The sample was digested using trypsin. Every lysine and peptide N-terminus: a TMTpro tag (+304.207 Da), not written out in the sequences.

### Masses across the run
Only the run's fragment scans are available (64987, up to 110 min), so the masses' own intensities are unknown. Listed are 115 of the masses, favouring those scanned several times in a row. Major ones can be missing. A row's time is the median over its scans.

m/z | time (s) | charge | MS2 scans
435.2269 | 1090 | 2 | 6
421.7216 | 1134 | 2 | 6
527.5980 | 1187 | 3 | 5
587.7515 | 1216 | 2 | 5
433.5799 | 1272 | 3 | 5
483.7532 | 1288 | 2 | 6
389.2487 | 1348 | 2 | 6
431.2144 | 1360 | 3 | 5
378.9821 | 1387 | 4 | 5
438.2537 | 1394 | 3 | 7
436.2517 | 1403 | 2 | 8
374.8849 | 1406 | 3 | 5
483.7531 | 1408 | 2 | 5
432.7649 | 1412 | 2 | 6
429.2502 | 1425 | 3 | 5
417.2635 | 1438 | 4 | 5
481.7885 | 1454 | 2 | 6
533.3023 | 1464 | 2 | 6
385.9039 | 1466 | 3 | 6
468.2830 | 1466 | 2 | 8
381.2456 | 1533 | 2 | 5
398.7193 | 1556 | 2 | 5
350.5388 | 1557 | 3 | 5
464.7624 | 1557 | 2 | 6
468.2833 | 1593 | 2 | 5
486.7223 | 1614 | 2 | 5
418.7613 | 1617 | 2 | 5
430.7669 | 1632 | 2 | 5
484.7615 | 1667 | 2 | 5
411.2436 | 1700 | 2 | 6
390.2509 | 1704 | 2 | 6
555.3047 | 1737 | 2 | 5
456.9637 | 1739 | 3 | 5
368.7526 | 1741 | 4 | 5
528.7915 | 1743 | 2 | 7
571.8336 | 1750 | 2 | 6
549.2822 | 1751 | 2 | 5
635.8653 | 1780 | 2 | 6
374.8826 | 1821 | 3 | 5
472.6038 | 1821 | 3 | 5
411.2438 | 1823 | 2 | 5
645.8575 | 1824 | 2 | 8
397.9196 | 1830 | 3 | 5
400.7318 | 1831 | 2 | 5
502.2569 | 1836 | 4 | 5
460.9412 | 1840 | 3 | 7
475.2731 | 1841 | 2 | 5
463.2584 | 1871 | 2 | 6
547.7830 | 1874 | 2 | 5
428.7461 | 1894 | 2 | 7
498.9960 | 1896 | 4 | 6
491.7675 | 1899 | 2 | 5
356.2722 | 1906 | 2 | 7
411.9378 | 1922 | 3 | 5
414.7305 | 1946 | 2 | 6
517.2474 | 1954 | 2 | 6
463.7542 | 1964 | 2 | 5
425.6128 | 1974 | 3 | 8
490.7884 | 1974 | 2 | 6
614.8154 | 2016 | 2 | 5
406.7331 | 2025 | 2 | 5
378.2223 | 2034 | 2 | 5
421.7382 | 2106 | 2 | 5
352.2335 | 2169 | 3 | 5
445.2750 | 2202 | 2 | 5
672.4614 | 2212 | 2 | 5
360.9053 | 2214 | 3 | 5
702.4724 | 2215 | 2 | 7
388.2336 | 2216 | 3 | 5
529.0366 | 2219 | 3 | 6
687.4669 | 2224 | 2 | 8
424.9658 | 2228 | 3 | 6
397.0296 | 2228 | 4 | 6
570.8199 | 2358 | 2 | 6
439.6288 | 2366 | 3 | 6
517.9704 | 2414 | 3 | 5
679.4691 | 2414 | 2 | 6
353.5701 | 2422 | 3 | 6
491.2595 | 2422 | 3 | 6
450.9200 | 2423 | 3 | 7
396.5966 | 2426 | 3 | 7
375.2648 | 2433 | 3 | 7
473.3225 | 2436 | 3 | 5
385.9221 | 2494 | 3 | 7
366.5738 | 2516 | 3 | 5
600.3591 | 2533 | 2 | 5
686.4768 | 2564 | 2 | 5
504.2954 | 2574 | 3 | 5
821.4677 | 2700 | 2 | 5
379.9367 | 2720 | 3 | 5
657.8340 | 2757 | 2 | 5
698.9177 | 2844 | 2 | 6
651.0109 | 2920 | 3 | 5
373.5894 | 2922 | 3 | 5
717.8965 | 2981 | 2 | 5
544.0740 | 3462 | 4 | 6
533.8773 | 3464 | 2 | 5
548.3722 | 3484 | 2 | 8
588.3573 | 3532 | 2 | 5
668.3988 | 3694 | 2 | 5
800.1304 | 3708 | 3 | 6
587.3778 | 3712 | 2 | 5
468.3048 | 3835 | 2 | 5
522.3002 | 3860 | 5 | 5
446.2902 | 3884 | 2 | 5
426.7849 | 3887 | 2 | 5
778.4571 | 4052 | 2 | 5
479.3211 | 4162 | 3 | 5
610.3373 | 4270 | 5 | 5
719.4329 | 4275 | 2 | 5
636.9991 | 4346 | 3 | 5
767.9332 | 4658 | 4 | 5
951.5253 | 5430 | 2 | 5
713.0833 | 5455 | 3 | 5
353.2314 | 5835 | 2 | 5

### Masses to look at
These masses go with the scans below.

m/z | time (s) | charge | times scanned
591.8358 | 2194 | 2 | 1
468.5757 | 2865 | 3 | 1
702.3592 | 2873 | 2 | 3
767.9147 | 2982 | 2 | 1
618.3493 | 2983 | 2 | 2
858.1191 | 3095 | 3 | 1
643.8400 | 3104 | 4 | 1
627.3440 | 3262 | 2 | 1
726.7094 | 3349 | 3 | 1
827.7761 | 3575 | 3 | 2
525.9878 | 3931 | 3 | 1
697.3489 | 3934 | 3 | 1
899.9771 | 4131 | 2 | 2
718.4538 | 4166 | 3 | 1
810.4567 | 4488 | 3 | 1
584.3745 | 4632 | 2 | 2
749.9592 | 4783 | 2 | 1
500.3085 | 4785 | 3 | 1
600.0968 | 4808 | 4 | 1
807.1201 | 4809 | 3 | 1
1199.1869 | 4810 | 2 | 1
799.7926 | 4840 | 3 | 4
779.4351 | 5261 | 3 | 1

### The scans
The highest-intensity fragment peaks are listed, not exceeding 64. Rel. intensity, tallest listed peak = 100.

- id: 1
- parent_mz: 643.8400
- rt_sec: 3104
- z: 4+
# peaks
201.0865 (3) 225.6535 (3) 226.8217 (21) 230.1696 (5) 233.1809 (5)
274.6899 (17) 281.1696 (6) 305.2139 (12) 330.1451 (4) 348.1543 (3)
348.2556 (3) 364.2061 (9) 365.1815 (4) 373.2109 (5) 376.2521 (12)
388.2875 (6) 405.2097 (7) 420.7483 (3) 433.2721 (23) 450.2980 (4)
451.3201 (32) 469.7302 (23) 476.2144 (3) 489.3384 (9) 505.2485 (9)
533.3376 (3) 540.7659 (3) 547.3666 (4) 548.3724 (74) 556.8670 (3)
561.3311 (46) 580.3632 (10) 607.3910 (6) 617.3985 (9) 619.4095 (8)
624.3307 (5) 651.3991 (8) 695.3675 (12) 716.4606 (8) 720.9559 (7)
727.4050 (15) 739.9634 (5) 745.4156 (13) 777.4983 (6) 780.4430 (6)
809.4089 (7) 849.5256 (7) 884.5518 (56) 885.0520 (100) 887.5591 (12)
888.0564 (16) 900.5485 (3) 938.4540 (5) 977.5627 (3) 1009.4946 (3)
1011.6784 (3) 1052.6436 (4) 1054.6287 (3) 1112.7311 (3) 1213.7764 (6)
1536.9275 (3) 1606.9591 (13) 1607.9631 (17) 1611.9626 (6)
Explained peaks: 274.6899 = y2²⁺, 305.2139 = intact tag, 330.1451 = int. PSY-H2O, 348.1543 = int. PSY, 433.2721 = b1, 451.3201 = y1, 476.2144 = int. PSYQ, 533.3376 = a2, 548.3724 = y2, 561.3311 = b2, 619.4095 = y3, 727.4050 = b4-H2O, 745.4156 = b4, 977.5627 = y6
Top hit: QQPSISDSTPSYQETAPK, 90%

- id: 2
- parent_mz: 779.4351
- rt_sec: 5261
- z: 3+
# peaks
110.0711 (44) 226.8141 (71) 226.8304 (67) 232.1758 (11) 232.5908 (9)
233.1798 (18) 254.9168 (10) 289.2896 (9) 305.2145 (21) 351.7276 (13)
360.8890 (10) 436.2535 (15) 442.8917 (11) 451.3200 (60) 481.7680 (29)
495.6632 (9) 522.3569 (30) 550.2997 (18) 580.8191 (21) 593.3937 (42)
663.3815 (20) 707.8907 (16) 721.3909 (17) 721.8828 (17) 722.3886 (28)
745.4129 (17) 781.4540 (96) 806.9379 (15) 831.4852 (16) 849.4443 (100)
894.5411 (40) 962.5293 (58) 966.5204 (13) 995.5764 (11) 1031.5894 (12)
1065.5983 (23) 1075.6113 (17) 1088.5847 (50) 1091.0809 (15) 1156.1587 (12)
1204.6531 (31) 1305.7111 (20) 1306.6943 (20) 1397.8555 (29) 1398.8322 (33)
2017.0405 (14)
Explained peaks: 110.0711 = imm H, 305.2145 = intact tag, 436.2535 = b1, 451.3200 = y1, 522.3569 = y2, 550.2997 = b2, 593.3937 = y3, 663.3815 = b3, 721.8828 = b10²⁺, 722.3886 = b10²⁺ 13C, 781.4540 = y5, 806.9379 = b12²⁺, 849.4443 = b5, 894.5411 = y6, 962.5293 = b6, 1031.5894 = y7, 1075.6113 = b7, 1204.6531 = b8, 1305.7111 = b9
Top hit: MNIGQ(+0.98)ILETHLGMAAK, 55%

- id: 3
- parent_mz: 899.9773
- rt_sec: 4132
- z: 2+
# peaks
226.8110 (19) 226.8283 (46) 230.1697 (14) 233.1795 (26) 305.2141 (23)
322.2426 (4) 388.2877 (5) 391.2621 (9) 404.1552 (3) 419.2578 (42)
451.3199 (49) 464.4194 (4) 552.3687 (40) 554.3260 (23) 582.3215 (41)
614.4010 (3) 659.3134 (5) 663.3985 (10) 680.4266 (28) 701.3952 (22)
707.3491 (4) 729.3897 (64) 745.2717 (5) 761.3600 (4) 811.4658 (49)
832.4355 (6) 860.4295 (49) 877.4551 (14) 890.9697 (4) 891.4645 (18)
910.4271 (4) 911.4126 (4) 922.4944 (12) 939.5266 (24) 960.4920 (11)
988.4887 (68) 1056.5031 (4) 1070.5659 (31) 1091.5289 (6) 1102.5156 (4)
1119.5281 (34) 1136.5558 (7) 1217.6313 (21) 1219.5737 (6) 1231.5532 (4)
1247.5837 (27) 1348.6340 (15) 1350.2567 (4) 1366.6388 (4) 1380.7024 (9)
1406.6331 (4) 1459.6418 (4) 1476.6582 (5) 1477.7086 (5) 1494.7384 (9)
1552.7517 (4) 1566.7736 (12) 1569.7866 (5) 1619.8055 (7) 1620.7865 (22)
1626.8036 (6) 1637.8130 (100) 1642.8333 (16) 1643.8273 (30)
Explained peaks: 305.2141 = intact tag, 391.2621 = a1, 419.2578 = b1, 451.3199 = y1, 552.3687 = y2, 554.3260 = a2, 582.3215 = b2, 663.3985 = y3-NH3, 680.4266 = y3, 701.3952 = a3, 729.3897 = b3, 811.4658 = y4, 832.4355 = a4, 860.4295 = b4, 890.9697 = precursor-H2O²⁺, 891.4645 = precursor-NH3²⁺, 922.4944 = y5-NH3, 939.5266 = y5, 960.4920 = a5, 988.4887 = b5, 1070.5659 = y6, 1091.5289 = a6, 1119.5281 = b6, 1217.6313 = y7, 1247.5837 = b7, 1348.6340 = b8, 1380.7024 = y8
Top hit: NYFMQMQTK, 99%

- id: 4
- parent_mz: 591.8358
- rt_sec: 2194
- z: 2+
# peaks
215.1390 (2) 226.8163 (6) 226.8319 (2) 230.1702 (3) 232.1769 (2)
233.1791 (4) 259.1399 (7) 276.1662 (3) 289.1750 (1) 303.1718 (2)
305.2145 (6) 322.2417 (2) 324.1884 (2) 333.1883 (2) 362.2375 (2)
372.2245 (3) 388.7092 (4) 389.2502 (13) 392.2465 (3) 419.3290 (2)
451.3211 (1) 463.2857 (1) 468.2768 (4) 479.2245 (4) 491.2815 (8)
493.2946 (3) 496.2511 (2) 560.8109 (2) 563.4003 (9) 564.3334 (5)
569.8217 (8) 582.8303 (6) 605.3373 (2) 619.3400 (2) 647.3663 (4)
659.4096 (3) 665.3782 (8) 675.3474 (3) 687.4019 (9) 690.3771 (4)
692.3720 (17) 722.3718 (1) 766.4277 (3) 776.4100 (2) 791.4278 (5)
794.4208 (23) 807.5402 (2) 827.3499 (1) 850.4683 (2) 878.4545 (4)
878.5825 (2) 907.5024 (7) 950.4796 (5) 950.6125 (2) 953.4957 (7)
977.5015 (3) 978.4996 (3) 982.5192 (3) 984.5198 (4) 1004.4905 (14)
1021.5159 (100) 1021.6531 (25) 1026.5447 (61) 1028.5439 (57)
Explained peaks: 259.1399 = y2-NH3, 276.1662 = y2, 305.2145 = intact tag, 372.2245 = y3-NH3, 389.2502 = y3, 392.2465 = b1, 493.2946 = b2, 564.3334 = b3, 582.8303 = precursor-H2O²⁺, 619.3400 = y5, 647.3663 = b4-H2O, 665.3782 = b4, 690.3771 = y6, 766.4277 = a5, 776.4100 = b5-H2O, 791.4278 = y7, 794.4208 = b5, 907.5024 = b6
Top hit: STATELTR, 99%

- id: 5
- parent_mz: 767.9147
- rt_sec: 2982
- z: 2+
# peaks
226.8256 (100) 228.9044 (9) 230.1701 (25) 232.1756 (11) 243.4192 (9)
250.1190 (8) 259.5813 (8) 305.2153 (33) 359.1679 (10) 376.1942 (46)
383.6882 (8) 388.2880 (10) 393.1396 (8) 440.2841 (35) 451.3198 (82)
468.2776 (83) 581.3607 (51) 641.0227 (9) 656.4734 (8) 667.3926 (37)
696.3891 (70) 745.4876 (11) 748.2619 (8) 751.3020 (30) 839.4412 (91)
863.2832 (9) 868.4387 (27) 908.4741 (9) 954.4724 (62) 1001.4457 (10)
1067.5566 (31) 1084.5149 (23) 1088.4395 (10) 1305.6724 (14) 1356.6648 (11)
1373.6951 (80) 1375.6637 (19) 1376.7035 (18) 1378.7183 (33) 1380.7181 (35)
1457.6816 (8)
Explained peaks: 305.2153 = intact tag, 440.2841 = a1, 451.3198 = y1, 468.2776 = b1, 581.3607 = b2, 667.3926 = y3, 696.3891 = b3, 839.4412 = y5, 868.4387 = b5, 954.4724 = y6, 1067.5566 = y7, 1084.5149 = b7
Top hit: YIN(+0.98)GDTDK, 99%

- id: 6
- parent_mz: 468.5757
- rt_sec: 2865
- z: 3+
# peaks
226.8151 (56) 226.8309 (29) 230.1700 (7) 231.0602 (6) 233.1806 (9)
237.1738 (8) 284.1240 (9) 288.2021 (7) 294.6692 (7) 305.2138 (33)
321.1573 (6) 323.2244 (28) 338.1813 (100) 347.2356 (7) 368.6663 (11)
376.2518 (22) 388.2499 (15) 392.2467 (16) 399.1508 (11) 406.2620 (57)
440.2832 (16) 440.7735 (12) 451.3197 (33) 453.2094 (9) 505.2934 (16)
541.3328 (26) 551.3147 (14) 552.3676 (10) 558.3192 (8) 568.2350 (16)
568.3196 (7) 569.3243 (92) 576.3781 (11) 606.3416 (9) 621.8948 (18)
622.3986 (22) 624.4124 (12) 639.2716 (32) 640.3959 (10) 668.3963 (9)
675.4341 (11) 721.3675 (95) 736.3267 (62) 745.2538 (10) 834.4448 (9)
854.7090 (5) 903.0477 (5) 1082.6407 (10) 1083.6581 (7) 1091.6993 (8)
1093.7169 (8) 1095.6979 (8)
Explained peaks: 231.0602 = int. DD, 284.1240 = int. PAD, 305.2138 = intact tag, 321.1573 = y2-NH3, 338.1813 = y2, 368.6663 = y6²⁺, 399.1508 = int. PADD, 406.2620 = b1, 453.2094 = y3, 541.3328 = a2, 551.3147 = b2-H2O, 568.2350 = y4, 569.3243 = b2, 639.2716 = y5, 640.3959 = a3, 668.3963 = b3, 736.3267 = y6
Top hit: TYVPADDYR, 99%

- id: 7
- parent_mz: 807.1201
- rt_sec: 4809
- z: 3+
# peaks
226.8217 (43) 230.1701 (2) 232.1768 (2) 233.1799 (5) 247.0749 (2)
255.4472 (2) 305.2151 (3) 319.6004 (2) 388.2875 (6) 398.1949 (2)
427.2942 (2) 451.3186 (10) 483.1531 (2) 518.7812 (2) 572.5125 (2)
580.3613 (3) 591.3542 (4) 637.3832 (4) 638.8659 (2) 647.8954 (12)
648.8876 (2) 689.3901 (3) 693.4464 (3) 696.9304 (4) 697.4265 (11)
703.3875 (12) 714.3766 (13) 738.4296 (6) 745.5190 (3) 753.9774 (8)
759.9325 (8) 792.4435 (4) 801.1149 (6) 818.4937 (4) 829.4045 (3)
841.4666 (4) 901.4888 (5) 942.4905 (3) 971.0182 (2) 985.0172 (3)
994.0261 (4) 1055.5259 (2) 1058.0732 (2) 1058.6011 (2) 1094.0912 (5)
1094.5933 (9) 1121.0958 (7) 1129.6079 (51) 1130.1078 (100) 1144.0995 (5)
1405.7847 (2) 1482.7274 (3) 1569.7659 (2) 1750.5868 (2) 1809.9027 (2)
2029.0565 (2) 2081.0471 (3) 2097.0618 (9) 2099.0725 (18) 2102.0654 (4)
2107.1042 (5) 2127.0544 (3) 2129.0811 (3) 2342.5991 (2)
Explained peaks: 305.2151 = intact tag, 451.3186 = y1, 580.3613 = y2, 637.3832 = y3, 703.3875 = b6²⁺, 738.4296 = y4, 759.9325 = b7²⁺, 801.1149 = precursor-H2O³⁺, 841.4666 = b8²⁺, 901.4888 = y5, 985.0172 = b11²⁺, 1405.7847 = b6, 1482.7274 = y9, 1569.7659 = y10
Top hit: KISWMEIYTGEK + a sodium ion in place of a proton (+21.982 Da) (site open), 40%

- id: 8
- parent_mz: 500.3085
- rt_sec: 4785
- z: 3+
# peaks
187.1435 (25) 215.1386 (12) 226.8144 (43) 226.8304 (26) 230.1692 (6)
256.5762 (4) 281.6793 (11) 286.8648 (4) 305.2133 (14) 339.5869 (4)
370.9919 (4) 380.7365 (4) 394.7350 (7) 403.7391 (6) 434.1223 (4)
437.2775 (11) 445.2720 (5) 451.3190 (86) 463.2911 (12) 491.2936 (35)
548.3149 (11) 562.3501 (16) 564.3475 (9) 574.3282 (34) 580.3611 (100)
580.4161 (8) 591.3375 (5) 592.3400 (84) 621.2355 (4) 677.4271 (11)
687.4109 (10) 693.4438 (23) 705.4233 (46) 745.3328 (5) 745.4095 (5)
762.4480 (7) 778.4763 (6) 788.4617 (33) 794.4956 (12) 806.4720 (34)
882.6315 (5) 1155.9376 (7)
Explained peaks: 187.1435 = int. TL-CO, 215.1386 = int. TL, 281.6793 = y2-H2O²⁺, 305.2133 = intact tag, 451.3190 = y1, 491.2936 = b1, 562.3501 = y2-H2O, 564.3475 = a2, 574.3282 = b2-H2O, 580.3611 = y2, 592.3400 = b2, 677.4271 = a3, 687.4109 = b3-H2O, 693.4438 = y3, 705.4233 = b3, 778.4763 = a4, 788.4617 = b4-H2O, 794.4956 = y4, 806.4720 = b4
Top hit: WTLTLEK, 99%

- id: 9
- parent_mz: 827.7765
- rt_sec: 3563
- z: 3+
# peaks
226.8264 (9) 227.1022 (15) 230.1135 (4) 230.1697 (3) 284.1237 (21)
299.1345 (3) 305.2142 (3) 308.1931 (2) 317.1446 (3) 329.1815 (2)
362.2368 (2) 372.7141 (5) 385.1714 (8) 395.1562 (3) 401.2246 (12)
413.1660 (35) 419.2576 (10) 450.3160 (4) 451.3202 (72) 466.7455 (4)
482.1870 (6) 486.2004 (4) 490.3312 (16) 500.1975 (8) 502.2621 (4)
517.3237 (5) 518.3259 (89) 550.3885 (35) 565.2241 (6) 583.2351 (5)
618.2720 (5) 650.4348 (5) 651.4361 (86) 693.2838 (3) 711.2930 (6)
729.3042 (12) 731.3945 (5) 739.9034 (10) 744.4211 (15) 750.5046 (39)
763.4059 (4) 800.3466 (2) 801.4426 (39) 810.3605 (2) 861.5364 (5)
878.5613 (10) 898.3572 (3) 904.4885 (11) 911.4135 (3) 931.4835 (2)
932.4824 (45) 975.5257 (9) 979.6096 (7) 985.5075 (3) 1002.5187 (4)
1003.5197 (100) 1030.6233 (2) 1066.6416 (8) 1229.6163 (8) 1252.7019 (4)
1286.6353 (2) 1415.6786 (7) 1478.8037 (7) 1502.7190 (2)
Explained peaks: 227.1022 = int. PE, 230.1135 = int. TQ, 284.1237 = int. PEG, 299.1345 = int. STQ-H2O, 305.2142 = intact tag, 317.1446 = int. STQ, 329.1815 = int. TQV, 362.2368 = b1, 413.1660 = int. PEGE, 419.2576 = b2, 451.3202 = y1, 486.2004 = int. PEGMA, 490.3312 = a3, 500.1975 = int. PEGES, 518.3259 = b3, 550.3885 = y2, 651.4361 = y3, 731.3945 = y11-NH3²⁺, 739.9034 = y11²⁺, 744.4211 = b5, 750.5046 = y4, 801.4426 = b6, 861.5364 = y5-NH3, 878.5613 = y5, 904.4885 = a7, 932.4824 = b7, 975.5257 = a8, 979.6096 = y6, 985.5075 = b8-H2O, 1003.5197 = b8, 1066.6416 = y7, 1229.6163 = b10, 1252.7019 = y9, 1286.6353 = b11, 1415.6786 = b12, 1478.8037 = y11, 1502.7190 = b13
Top hit: GGVPEGMAPEGESTQVTVK, 99%

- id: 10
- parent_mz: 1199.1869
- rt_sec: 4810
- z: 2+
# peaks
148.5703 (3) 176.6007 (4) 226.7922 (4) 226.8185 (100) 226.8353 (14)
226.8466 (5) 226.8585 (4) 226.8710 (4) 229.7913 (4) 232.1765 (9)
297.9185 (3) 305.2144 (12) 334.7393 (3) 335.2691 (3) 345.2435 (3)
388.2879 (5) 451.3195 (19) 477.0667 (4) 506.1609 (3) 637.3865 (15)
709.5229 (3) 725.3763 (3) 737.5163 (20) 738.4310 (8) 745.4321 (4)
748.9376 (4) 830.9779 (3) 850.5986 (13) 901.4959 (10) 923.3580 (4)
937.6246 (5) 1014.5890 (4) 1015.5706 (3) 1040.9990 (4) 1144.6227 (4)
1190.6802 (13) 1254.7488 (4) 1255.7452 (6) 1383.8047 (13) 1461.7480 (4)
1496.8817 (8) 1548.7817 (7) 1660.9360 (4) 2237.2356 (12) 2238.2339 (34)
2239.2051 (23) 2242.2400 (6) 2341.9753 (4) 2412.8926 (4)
Explained peaks: 305.2144 = intact tag, 451.3195 = y1, 637.3865 = y3, 709.5229 = a1, 737.5163 = b1, 738.4310 = y4, 748.9376 = b7²⁺, 850.5986 = b2, 901.4959 = y5, 937.6246 = b3, 1014.5890 = y6, 1190.6802 = precursor-NH3²⁺, 1254.7488 = b5, 1255.7452 = b5 13C, 1383.8047 = b6, 1496.8817 = b7
Top hit: KISWMEIYTGEK, 99%

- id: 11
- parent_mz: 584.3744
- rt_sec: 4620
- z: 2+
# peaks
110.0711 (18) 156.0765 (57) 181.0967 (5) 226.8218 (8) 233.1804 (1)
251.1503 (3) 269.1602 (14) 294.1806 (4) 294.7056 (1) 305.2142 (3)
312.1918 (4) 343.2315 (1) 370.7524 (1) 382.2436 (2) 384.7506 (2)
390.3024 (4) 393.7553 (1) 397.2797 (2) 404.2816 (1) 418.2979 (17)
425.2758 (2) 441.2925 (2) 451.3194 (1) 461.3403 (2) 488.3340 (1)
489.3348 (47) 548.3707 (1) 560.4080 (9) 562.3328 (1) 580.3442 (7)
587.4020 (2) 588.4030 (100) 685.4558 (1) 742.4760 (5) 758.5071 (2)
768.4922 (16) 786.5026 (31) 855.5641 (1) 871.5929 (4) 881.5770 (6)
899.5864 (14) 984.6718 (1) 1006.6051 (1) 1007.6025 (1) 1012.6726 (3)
Explained peaks: 110.0711 = imm H, 156.0765 = y1, 251.1503 = y2-H2O, 269.1602 = y2, 294.1806 = int. PTL-H2O, 305.2142 = intact tag, 312.1918 = int. PTL, 382.2436 = y3, 390.3024 = a1, 418.2979 = b1, 425.2758 = int. PTLI, 461.3403 = a2, 489.3348 = b2, 560.4080 = a3, 562.3328 = y5-H2O, 580.3442 = y5, 588.4030 = b3, 685.4558 = b4, 758.5071 = a5, 768.4922 = b5-H2O, 786.5026 = b5, 871.5929 = a6, 881.5770 = b6-H2O, 899.5864 = b6, 984.6718 = a7, 1012.6726 = b7
Top hit: LAVPTLIH, 99%

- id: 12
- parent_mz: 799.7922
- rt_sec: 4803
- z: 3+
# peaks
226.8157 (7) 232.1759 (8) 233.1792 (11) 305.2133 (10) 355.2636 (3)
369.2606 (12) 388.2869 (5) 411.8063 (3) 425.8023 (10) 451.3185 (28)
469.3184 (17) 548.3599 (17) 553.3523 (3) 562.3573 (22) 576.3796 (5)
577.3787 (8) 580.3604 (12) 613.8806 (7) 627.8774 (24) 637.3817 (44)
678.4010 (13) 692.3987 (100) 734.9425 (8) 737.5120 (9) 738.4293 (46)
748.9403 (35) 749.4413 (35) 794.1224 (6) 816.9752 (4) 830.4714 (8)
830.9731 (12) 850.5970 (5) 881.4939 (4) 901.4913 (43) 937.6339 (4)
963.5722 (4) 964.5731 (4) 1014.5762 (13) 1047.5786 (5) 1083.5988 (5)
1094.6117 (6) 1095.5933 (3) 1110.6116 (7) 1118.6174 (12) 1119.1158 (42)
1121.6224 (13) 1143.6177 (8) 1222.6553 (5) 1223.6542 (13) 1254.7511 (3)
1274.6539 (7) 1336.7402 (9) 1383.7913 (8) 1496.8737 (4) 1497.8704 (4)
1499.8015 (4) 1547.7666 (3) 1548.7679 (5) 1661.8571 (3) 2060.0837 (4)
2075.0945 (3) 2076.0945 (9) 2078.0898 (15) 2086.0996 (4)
The same neutral mass as scan 10, in a different charge state and at about the same time. Shared peaks include scan 10's b6, b7, b7²⁺, y1, y3, y4, y5 and y6.
Explained peaks: 305.2133 = intact tag, 369.2606 = b1²⁺, 425.8023 = b2²⁺, 451.3185 = y1, 469.3184 = b3²⁺, 553.3523 = b4-H2O²⁺, 562.3573 = b4²⁺, 580.3604 = y2, 627.8774 = b5²⁺, 637.3817 = y3, 692.3987 = b6²⁺, 737.5120 = b1, 738.4293 = y4, 748.9403 = b7²⁺, 749.4413 = b7²⁺ 13C, 794.1224 = precursor-NH3³⁺, 830.4714 = b8²⁺, 830.9731 = b8²⁺ 13C, 850.5970 = b2, 901.4913 = y5, 937.6339 = b3, 1014.5762 = y6, 1143.6177 = y7, 1254.7511 = b5, 1274.6539 = y8, 1383.7913 = b6, 1496.8737 = b7, 1497.8704 = b7 13C, 1547.7666 = y10, 1548.7679 = y10 13C
Top hit: KISWMEIYTGEK, 99%

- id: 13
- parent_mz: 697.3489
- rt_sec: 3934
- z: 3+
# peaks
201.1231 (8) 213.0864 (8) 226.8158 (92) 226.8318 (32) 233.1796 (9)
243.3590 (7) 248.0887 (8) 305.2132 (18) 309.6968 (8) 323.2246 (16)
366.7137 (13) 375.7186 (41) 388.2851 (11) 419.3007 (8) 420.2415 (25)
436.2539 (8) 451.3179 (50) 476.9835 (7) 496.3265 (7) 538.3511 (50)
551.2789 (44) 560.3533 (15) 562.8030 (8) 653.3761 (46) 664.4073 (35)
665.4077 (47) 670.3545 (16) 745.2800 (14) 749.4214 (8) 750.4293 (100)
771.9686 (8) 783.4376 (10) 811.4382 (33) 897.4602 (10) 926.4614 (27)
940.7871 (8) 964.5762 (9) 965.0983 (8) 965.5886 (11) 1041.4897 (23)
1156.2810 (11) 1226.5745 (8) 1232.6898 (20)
Explained peaks: 213.0864 = int. PD, 305.2132 = intact tag, 366.7137 = y4-H2O²⁺, 375.7186 = y4²⁺, 420.2415 = b1, 451.3179 = y1, 538.3511 = y2, 551.2789 = b2, 653.3761 = y3, 670.3545 = a3, 750.4293 = y4, 783.4376 = a4, 811.4382 = b4, 926.4614 = b5, 1041.4897 = b6, 1226.5745 = b8
Top hit: DMFLDDQGNPDSK, 99%

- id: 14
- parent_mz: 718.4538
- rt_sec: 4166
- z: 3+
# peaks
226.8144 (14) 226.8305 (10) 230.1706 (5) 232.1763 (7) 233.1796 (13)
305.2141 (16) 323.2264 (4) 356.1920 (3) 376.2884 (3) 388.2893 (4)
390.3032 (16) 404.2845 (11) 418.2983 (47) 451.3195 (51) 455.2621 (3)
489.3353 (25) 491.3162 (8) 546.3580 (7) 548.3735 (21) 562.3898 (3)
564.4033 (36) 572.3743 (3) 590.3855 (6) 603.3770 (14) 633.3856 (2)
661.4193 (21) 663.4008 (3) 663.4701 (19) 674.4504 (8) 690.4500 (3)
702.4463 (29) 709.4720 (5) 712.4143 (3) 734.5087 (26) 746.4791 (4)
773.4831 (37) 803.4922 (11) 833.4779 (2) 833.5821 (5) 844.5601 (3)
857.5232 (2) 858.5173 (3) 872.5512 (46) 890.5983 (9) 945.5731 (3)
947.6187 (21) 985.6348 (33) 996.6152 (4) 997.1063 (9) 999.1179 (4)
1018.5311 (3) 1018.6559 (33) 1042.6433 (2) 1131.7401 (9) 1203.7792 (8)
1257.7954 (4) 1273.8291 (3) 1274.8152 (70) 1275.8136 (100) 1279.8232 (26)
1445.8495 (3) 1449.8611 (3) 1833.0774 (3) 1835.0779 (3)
Explained peaks: 305.2141 = intact tag, 390.3032 = a1, 418.2983 = b1, 451.3195 = y1, 548.3735 = y2, 633.3856 = b3, 663.4008 = y3, 746.4791 = b4, 803.4922 = b9²⁺, 945.5731 = b6
Top hit: ITNIAQLKDPK, 85%; else ITNLAQLKDPK, 15%
Likely interfering peptide: LAGGVAVIK/2 at m/z 718.48, with 489.3353 = b2, 546.3580 = b3, 564.4033 = y2, 603.3770 = b4, 663.4701 = y3, 702.4463 = b5, 734.5087 = y4, 773.4831 = b6, 833.5821 = y5, 872.5512 = b7, 890.5983 = y6, 947.6187 = y7, 985.6348 = b8, 1018.6559 = y8

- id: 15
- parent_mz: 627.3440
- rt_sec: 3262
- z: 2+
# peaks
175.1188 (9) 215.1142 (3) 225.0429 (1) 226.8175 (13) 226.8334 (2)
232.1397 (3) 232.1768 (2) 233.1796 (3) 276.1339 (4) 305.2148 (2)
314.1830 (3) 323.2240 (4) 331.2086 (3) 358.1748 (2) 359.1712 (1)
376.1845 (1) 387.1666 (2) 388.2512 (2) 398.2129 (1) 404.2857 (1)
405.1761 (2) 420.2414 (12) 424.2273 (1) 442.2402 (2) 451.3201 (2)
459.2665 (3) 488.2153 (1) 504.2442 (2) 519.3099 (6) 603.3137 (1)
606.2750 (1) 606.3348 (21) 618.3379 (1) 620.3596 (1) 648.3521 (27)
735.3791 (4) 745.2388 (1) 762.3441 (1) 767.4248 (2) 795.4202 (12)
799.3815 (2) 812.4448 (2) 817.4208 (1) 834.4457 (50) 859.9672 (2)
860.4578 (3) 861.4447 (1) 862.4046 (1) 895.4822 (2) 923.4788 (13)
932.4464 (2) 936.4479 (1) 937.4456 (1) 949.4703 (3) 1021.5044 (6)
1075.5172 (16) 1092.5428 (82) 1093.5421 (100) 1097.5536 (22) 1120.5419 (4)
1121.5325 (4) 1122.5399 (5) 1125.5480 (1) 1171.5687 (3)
Explained peaks: 175.1188 = y1, 215.1142 = y2-NH3, 232.1397 = y2, 305.2148 = intact tag, 314.1830 = y3-NH3, 331.2086 = y3, 358.1748 = int. VEF-H2O, 376.1845 = int. VEF, 387.1666 = int. EFQ-H2O, 405.1761 = int. EFQ, 420.2414 = b1, 442.2402 = y4-NH3, 459.2665 = y4, 504.2442 = int. VEFQ, 519.3099 = b2, 606.3348 = y5, 618.3379 = precursor-H2O²⁺, 620.3596 = a3, 648.3521 = b3, 735.3791 = y6, 767.4248 = a4, 795.4202 = b4, 817.4208 = y7-NH3, 834.4457 = y7, 895.4822 = a5, 923.4788 = b5
Top hit: DVEFQVGR, 99%

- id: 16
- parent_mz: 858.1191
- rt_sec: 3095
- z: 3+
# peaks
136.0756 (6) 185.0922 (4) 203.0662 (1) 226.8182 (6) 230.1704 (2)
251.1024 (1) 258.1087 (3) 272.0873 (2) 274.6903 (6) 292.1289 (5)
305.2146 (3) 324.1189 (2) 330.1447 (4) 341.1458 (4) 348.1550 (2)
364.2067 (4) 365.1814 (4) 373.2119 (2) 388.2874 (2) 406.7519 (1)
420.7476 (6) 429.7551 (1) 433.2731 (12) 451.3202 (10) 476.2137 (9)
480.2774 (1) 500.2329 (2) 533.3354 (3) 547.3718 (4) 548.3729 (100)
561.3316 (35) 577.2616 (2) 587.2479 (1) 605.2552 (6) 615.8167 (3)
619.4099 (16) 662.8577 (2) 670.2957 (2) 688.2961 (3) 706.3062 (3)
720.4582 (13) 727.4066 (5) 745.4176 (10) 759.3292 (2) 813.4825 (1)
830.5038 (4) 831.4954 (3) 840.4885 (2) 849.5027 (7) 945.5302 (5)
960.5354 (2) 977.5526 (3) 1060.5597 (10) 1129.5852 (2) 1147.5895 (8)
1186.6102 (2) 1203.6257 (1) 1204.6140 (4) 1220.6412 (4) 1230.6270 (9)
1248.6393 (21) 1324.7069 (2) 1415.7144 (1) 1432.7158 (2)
Same neutral mass as scan 1, at another charge and at about the same time. Recurring here: scan 1's b1, b2, b4, y1, y2, y2²⁺, y3 and y6.
Explained peaks: 136.0756 = imm Y, 185.0922 = int. PS, 203.0662 = int. SD, 251.1024 = int. SY, 258.1087 = int. QE, 274.6903 = y2²⁺, 292.1289 = int. YQ, 305.2146 = intact tag, 330.1447 = int. PSY-H2O, 348.1550 = int. PSY, 433.2731 = b1, 451.3202 = y1, 476.2137 = int. PSYQ, 480.2774 = y6-H2O²⁺, 500.2329 = int. PSISD, 533.3354 = a2, 548.3729 = y2, 561.3316 = b2, 605.2552 = int. PSYQE, 619.4099 = y3, 662.8577 = y9²⁺, 706.3062 = int. PSYQET, 720.4582 = y4, 727.4066 = b4-H2O, 745.4176 = b4, 831.4954 = y5-H2O, 840.4885 = b5-H2O, 849.5027 = y5, 945.5302 = b6, 960.5354 = y6-NH3, 977.5526 = y6, 1060.5597 = b7, 1129.5852 = b8-H2O, 1147.5895 = b8, 1220.6412 = a9, 1230.6270 = b9-H2O, 1248.6393 = b9, 1324.7069 = y9, 1432.7158 = b11
Top hit: QQPSISDSTPSYQETAPK, 99%

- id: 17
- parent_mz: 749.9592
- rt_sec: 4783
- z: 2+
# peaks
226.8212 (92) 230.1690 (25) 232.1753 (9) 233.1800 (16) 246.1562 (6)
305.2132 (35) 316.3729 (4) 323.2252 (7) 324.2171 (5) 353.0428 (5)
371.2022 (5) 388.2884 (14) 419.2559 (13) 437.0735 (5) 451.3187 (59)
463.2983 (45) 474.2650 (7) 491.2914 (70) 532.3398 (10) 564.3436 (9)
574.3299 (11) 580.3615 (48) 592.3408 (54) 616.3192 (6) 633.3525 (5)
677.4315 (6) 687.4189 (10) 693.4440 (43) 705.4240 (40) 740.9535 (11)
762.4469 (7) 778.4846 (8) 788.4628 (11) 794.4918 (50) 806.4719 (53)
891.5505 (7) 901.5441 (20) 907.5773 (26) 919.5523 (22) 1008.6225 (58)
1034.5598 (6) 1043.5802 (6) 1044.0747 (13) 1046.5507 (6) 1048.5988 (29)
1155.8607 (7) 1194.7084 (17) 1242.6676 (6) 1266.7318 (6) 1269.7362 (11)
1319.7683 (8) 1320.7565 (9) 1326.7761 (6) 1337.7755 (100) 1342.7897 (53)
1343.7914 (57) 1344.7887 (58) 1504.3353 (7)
The same neutral mass as scan 8, in a different charge state and at about the same time. The peaks in common include that scan's b1, b2, b3, b4, y1, y2, y3 and y4.
Explained peaks: 305.2132 = intact tag, 451.3187 = y1, 463.2983 = a1, 491.2914 = b1, 564.3436 = a2, 574.3299 = b2-H2O, 580.3615 = y2, 592.3408 = b2, 677.4315 = a3, 687.4189 = b3-H2O, 693.4440 = y3, 705.4240 = b3, 740.9535 = precursor-H2O²⁺, 788.4628 = b4-H2O, 794.4918 = y4, 806.4719 = b4, 901.5441 = b5-H2O, 907.5773 = y5, 919.5523 = b5, 1008.6225 = y6, 1048.5988 = b6
Top hit: WTLTLEK, 99%

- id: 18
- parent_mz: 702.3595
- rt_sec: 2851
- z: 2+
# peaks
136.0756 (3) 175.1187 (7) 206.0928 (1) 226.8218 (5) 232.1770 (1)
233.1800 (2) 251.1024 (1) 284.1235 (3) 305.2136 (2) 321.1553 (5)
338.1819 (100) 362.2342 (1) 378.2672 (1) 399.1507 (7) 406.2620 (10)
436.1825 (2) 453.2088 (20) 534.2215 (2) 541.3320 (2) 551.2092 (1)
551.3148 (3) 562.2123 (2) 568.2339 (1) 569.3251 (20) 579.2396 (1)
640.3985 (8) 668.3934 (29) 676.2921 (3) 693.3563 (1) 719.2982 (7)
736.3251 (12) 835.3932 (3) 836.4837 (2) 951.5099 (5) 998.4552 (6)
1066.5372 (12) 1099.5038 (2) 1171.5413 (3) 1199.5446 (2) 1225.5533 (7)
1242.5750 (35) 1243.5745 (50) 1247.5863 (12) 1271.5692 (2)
The same neutral mass as scan 6, at another charge and at about the same time. The peaks in common include that scan's b1, b2, b3, y2, y3, y4 and y6.
Explained peaks: 136.0756 = imm Y, 175.1187 = y1, 284.1235 = int. PAD, 305.2136 = intact tag, 321.1553 = y2-NH3, 338.1819 = y2, 378.2672 = a1, 399.1507 = int. PADD, 406.2620 = b1, 436.1825 = y3-NH3, 453.2088 = y3, 541.3320 = a2, 551.2092 = y4-NH3, 551.3148 = b2-H2O, 562.2123 = int. PADDY, 568.2339 = y4, 569.3251 = b2, 640.3985 = a3, 668.3934 = b3, 693.3563 = precursor-H2O²⁺, 719.2982 = y6-NH3, 736.3251 = y6, 835.3932 = y7, 836.4837 = b5, 951.5099 = b6, 998.4552 = y8, 1066.5372 = b7
Top hit: TYVPADDYR, 99%

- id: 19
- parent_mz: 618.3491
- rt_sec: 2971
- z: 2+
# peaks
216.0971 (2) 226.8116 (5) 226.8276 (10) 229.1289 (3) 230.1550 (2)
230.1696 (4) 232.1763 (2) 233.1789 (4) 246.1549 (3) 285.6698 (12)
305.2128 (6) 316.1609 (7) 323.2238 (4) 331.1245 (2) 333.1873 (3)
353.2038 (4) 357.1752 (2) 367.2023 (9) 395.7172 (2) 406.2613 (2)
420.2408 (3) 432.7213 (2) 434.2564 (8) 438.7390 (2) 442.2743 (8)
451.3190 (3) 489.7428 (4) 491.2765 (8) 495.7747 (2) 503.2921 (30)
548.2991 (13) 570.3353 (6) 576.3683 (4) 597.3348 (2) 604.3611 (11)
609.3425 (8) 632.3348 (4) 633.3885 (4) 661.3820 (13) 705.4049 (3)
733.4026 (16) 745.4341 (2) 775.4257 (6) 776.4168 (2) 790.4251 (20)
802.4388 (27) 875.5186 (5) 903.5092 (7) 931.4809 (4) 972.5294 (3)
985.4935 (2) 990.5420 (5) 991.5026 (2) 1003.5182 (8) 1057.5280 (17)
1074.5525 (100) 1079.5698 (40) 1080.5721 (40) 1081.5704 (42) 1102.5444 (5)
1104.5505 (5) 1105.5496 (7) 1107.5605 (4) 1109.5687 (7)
Explained peaks: 229.1289 = y2-NH3, 246.1549 = y2, 305.2128 = intact tag, 316.1609 = y3-NH3, 333.1873 = y3, 357.1752 = int. GLEG, 406.2613 = a1, 434.2564 = b1, 491.2765 = b2, 503.2921 = y5, 576.3683 = a3, 604.3611 = b3, 609.3425 = precursor-H2O²⁺, 632.3348 = y6, 705.4049 = a4, 733.4026 = b4, 790.4251 = b5, 802.4388 = y8, 875.5186 = a6, 903.5092 = b6, 972.5294 = b7-H2O, 990.5420 = b7
Top hit: EGLEGISAR, 99%

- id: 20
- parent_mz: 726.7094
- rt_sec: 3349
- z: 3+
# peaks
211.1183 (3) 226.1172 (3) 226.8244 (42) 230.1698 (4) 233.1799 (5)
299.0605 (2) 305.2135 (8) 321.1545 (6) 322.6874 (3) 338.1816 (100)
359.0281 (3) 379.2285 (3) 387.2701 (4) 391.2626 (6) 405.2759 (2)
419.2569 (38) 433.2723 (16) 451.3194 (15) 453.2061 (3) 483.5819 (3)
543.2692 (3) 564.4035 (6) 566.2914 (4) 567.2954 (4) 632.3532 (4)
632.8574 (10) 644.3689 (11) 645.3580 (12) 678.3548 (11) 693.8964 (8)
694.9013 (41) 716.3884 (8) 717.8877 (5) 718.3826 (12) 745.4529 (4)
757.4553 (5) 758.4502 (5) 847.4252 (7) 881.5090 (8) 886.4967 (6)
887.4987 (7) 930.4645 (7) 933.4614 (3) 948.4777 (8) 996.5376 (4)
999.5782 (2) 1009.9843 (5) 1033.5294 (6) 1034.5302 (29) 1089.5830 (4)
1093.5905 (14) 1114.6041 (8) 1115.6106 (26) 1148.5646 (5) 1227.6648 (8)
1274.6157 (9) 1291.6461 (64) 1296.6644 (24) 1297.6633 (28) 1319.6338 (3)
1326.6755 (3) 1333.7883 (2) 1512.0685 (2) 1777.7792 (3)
Explained peaks: 305.2135 = intact tag, 405.2759 = a1, 433.2723 = b1, 451.3194 = y1, 543.2692 = b7²⁺, 564.4035 = y2, 645.3580 = b3, 716.3884 = b4, 847.4252 = b5, 881.5090 = y5, 930.4645 = b6-H2O, 948.4777 = b6, 996.5376 = y6, 1093.5905 = y7
Top hit: QPDAMTHPDGMQ(+0.98)IK, 90%

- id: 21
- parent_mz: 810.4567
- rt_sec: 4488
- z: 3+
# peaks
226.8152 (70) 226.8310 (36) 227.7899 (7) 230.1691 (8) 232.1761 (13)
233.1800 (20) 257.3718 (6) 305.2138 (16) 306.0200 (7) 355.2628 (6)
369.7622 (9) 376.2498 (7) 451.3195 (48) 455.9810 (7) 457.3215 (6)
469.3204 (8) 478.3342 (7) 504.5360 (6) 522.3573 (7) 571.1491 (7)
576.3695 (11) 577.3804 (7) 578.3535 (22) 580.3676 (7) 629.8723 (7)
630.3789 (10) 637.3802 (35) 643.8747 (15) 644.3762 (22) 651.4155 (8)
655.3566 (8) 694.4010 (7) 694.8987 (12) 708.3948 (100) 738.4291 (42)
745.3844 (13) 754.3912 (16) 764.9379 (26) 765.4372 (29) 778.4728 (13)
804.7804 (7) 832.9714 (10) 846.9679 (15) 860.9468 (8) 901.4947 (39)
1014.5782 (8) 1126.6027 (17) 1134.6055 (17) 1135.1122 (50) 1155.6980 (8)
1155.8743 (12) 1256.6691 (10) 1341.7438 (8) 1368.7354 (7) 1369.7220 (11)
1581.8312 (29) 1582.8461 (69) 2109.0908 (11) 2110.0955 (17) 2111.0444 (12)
Relative to scan 10, the neutral mass is about 31.99 Da heavier. Shared peaks include that scan's y1, y3, y4, y5 and y6. Moved by the same mass, divided by the ion's charge: that scan's b7²⁺ to 764.9379.
Explained peaks: 305.2138 = intact tag, 451.3195 = y1, 469.3204 = b3²⁺, 578.3535 = b4²⁺, 580.3676 = y2, 637.3802 = y3, 643.8747 = b5²⁺, 644.3762 = b5²⁺ 13C, 708.3948 = b6²⁺, 738.4291 = y4, 764.9379 = b7²⁺, 765.4372 = b7²⁺ 13C, 804.7804 = precursor-NH3³⁺, 901.4947 = y5, 1014.5782 = y6, 1126.6027 = y7-NH3, 1155.6980 = b4
Top hit: KISW(+31.99)MEIYTGEK, 90%

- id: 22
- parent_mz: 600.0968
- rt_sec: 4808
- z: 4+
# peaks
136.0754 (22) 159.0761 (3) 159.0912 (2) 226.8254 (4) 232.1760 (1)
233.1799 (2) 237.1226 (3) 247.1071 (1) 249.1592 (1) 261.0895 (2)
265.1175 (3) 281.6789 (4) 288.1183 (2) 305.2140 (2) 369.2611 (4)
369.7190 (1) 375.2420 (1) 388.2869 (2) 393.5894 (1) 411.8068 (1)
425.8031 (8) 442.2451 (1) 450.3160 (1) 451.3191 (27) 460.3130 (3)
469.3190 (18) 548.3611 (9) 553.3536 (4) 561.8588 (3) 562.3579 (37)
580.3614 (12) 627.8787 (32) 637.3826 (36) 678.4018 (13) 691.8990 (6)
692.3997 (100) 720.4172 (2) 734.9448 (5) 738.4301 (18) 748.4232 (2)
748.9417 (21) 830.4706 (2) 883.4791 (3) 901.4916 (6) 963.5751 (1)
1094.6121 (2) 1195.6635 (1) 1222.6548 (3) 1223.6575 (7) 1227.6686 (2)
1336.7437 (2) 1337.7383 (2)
The same neutral mass as scan 10, at another charge and at about the same time. The peaks in common include that scan's b7²⁺, y1, y3, y4 and y5.
Explained peaks: 136.0754 = imm Y, 159.0761 = int. TG, 159.0912 = imm W, 237.1226 = int. YT-CO, 247.1071 = int. YT-H2O, 261.0895 = int. ME, 265.1175 = int. YT, 281.6789 = y2-H2O²⁺, 288.1183 = int. TGE, 305.2140 = intact tag, 369.2611 = b1²⁺, 369.7190 = y4²⁺, 425.8031 = b2²⁺, 442.2451 = y5-H2O²⁺, 451.3191 = y1, 460.3130 = b3-H2O²⁺, 469.3190 = b3²⁺, 553.3536 = b4-H2O²⁺, 562.3579 = b4²⁺, 580.3614 = y2, 627.8787 = b5²⁺, 637.3826 = y3, 692.3997 = b6²⁺, 720.4172 = y4-H2O, 738.4301 = y4, 748.9417 = b7²⁺, 830.4706 = b8²⁺, 883.4791 = y5-H2O, 901.4916 = y5
Top hit: KISWMEIYTGEK, 99%

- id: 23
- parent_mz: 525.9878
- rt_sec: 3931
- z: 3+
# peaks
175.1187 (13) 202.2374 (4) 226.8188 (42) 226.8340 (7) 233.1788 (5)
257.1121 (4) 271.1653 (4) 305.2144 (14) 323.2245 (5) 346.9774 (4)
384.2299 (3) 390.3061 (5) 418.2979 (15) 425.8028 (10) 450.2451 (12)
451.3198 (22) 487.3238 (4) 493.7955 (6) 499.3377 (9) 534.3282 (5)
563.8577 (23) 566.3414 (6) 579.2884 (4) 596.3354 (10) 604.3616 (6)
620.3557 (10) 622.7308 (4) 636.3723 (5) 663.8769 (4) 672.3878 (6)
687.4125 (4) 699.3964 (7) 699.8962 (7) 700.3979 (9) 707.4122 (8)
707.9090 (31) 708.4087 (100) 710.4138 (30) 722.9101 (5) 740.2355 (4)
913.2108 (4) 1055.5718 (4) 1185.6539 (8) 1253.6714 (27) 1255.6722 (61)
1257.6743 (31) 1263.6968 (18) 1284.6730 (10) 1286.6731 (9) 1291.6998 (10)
Explained peaks: 175.1187 = y1, 305.2144 = intact tag, 390.3061 = a1, 418.2979 = b1, 425.8028 = b2²⁺, 450.2451 = y3, 499.3377 = b3²⁺, 563.8577 = b4²⁺, 579.2884 = y4
Top hit: LKFEFQR, 90%

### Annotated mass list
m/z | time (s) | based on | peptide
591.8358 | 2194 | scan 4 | STATELTR
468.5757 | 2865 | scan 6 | TYVPADDYR
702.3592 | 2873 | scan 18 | TYVPADDYR
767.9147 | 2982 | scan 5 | YIN(+0.98)GDTDK
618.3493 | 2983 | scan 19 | EGLEGISAR
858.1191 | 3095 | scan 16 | QQPSISDSTPSYQETAPK
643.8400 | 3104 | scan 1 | QQPSISDSTPSYQETAPK
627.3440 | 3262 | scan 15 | DVEFQVGR
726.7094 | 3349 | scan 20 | QPDAMTHPDGMQ(+0.98)IK
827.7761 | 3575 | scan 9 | GGVPEGMAPEGESTQVTVK
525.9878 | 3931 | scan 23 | LKFEFQR
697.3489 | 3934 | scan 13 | DMFLDDQGNPDSK
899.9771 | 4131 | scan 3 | NYFMQMQTK
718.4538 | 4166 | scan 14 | ITNIAQLKDPK
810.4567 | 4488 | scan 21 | KISW(+31.99)MEIYTGEK
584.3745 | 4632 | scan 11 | LAVPTLIH
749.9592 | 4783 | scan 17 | WTLTLEK
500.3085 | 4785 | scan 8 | WTLTLEK
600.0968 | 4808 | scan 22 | KISWMEIYTGEK
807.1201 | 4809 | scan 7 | KISWMEIYTGEK + a sodium ion in place of a proton (+21.982 Da) (site open) (only a guess)
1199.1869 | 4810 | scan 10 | KISWMEIYTGEK
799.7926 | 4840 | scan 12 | KISWMEIYTGEK
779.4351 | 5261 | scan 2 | MNIGQ(+0.98)ILETHLGMAAK (uncertain)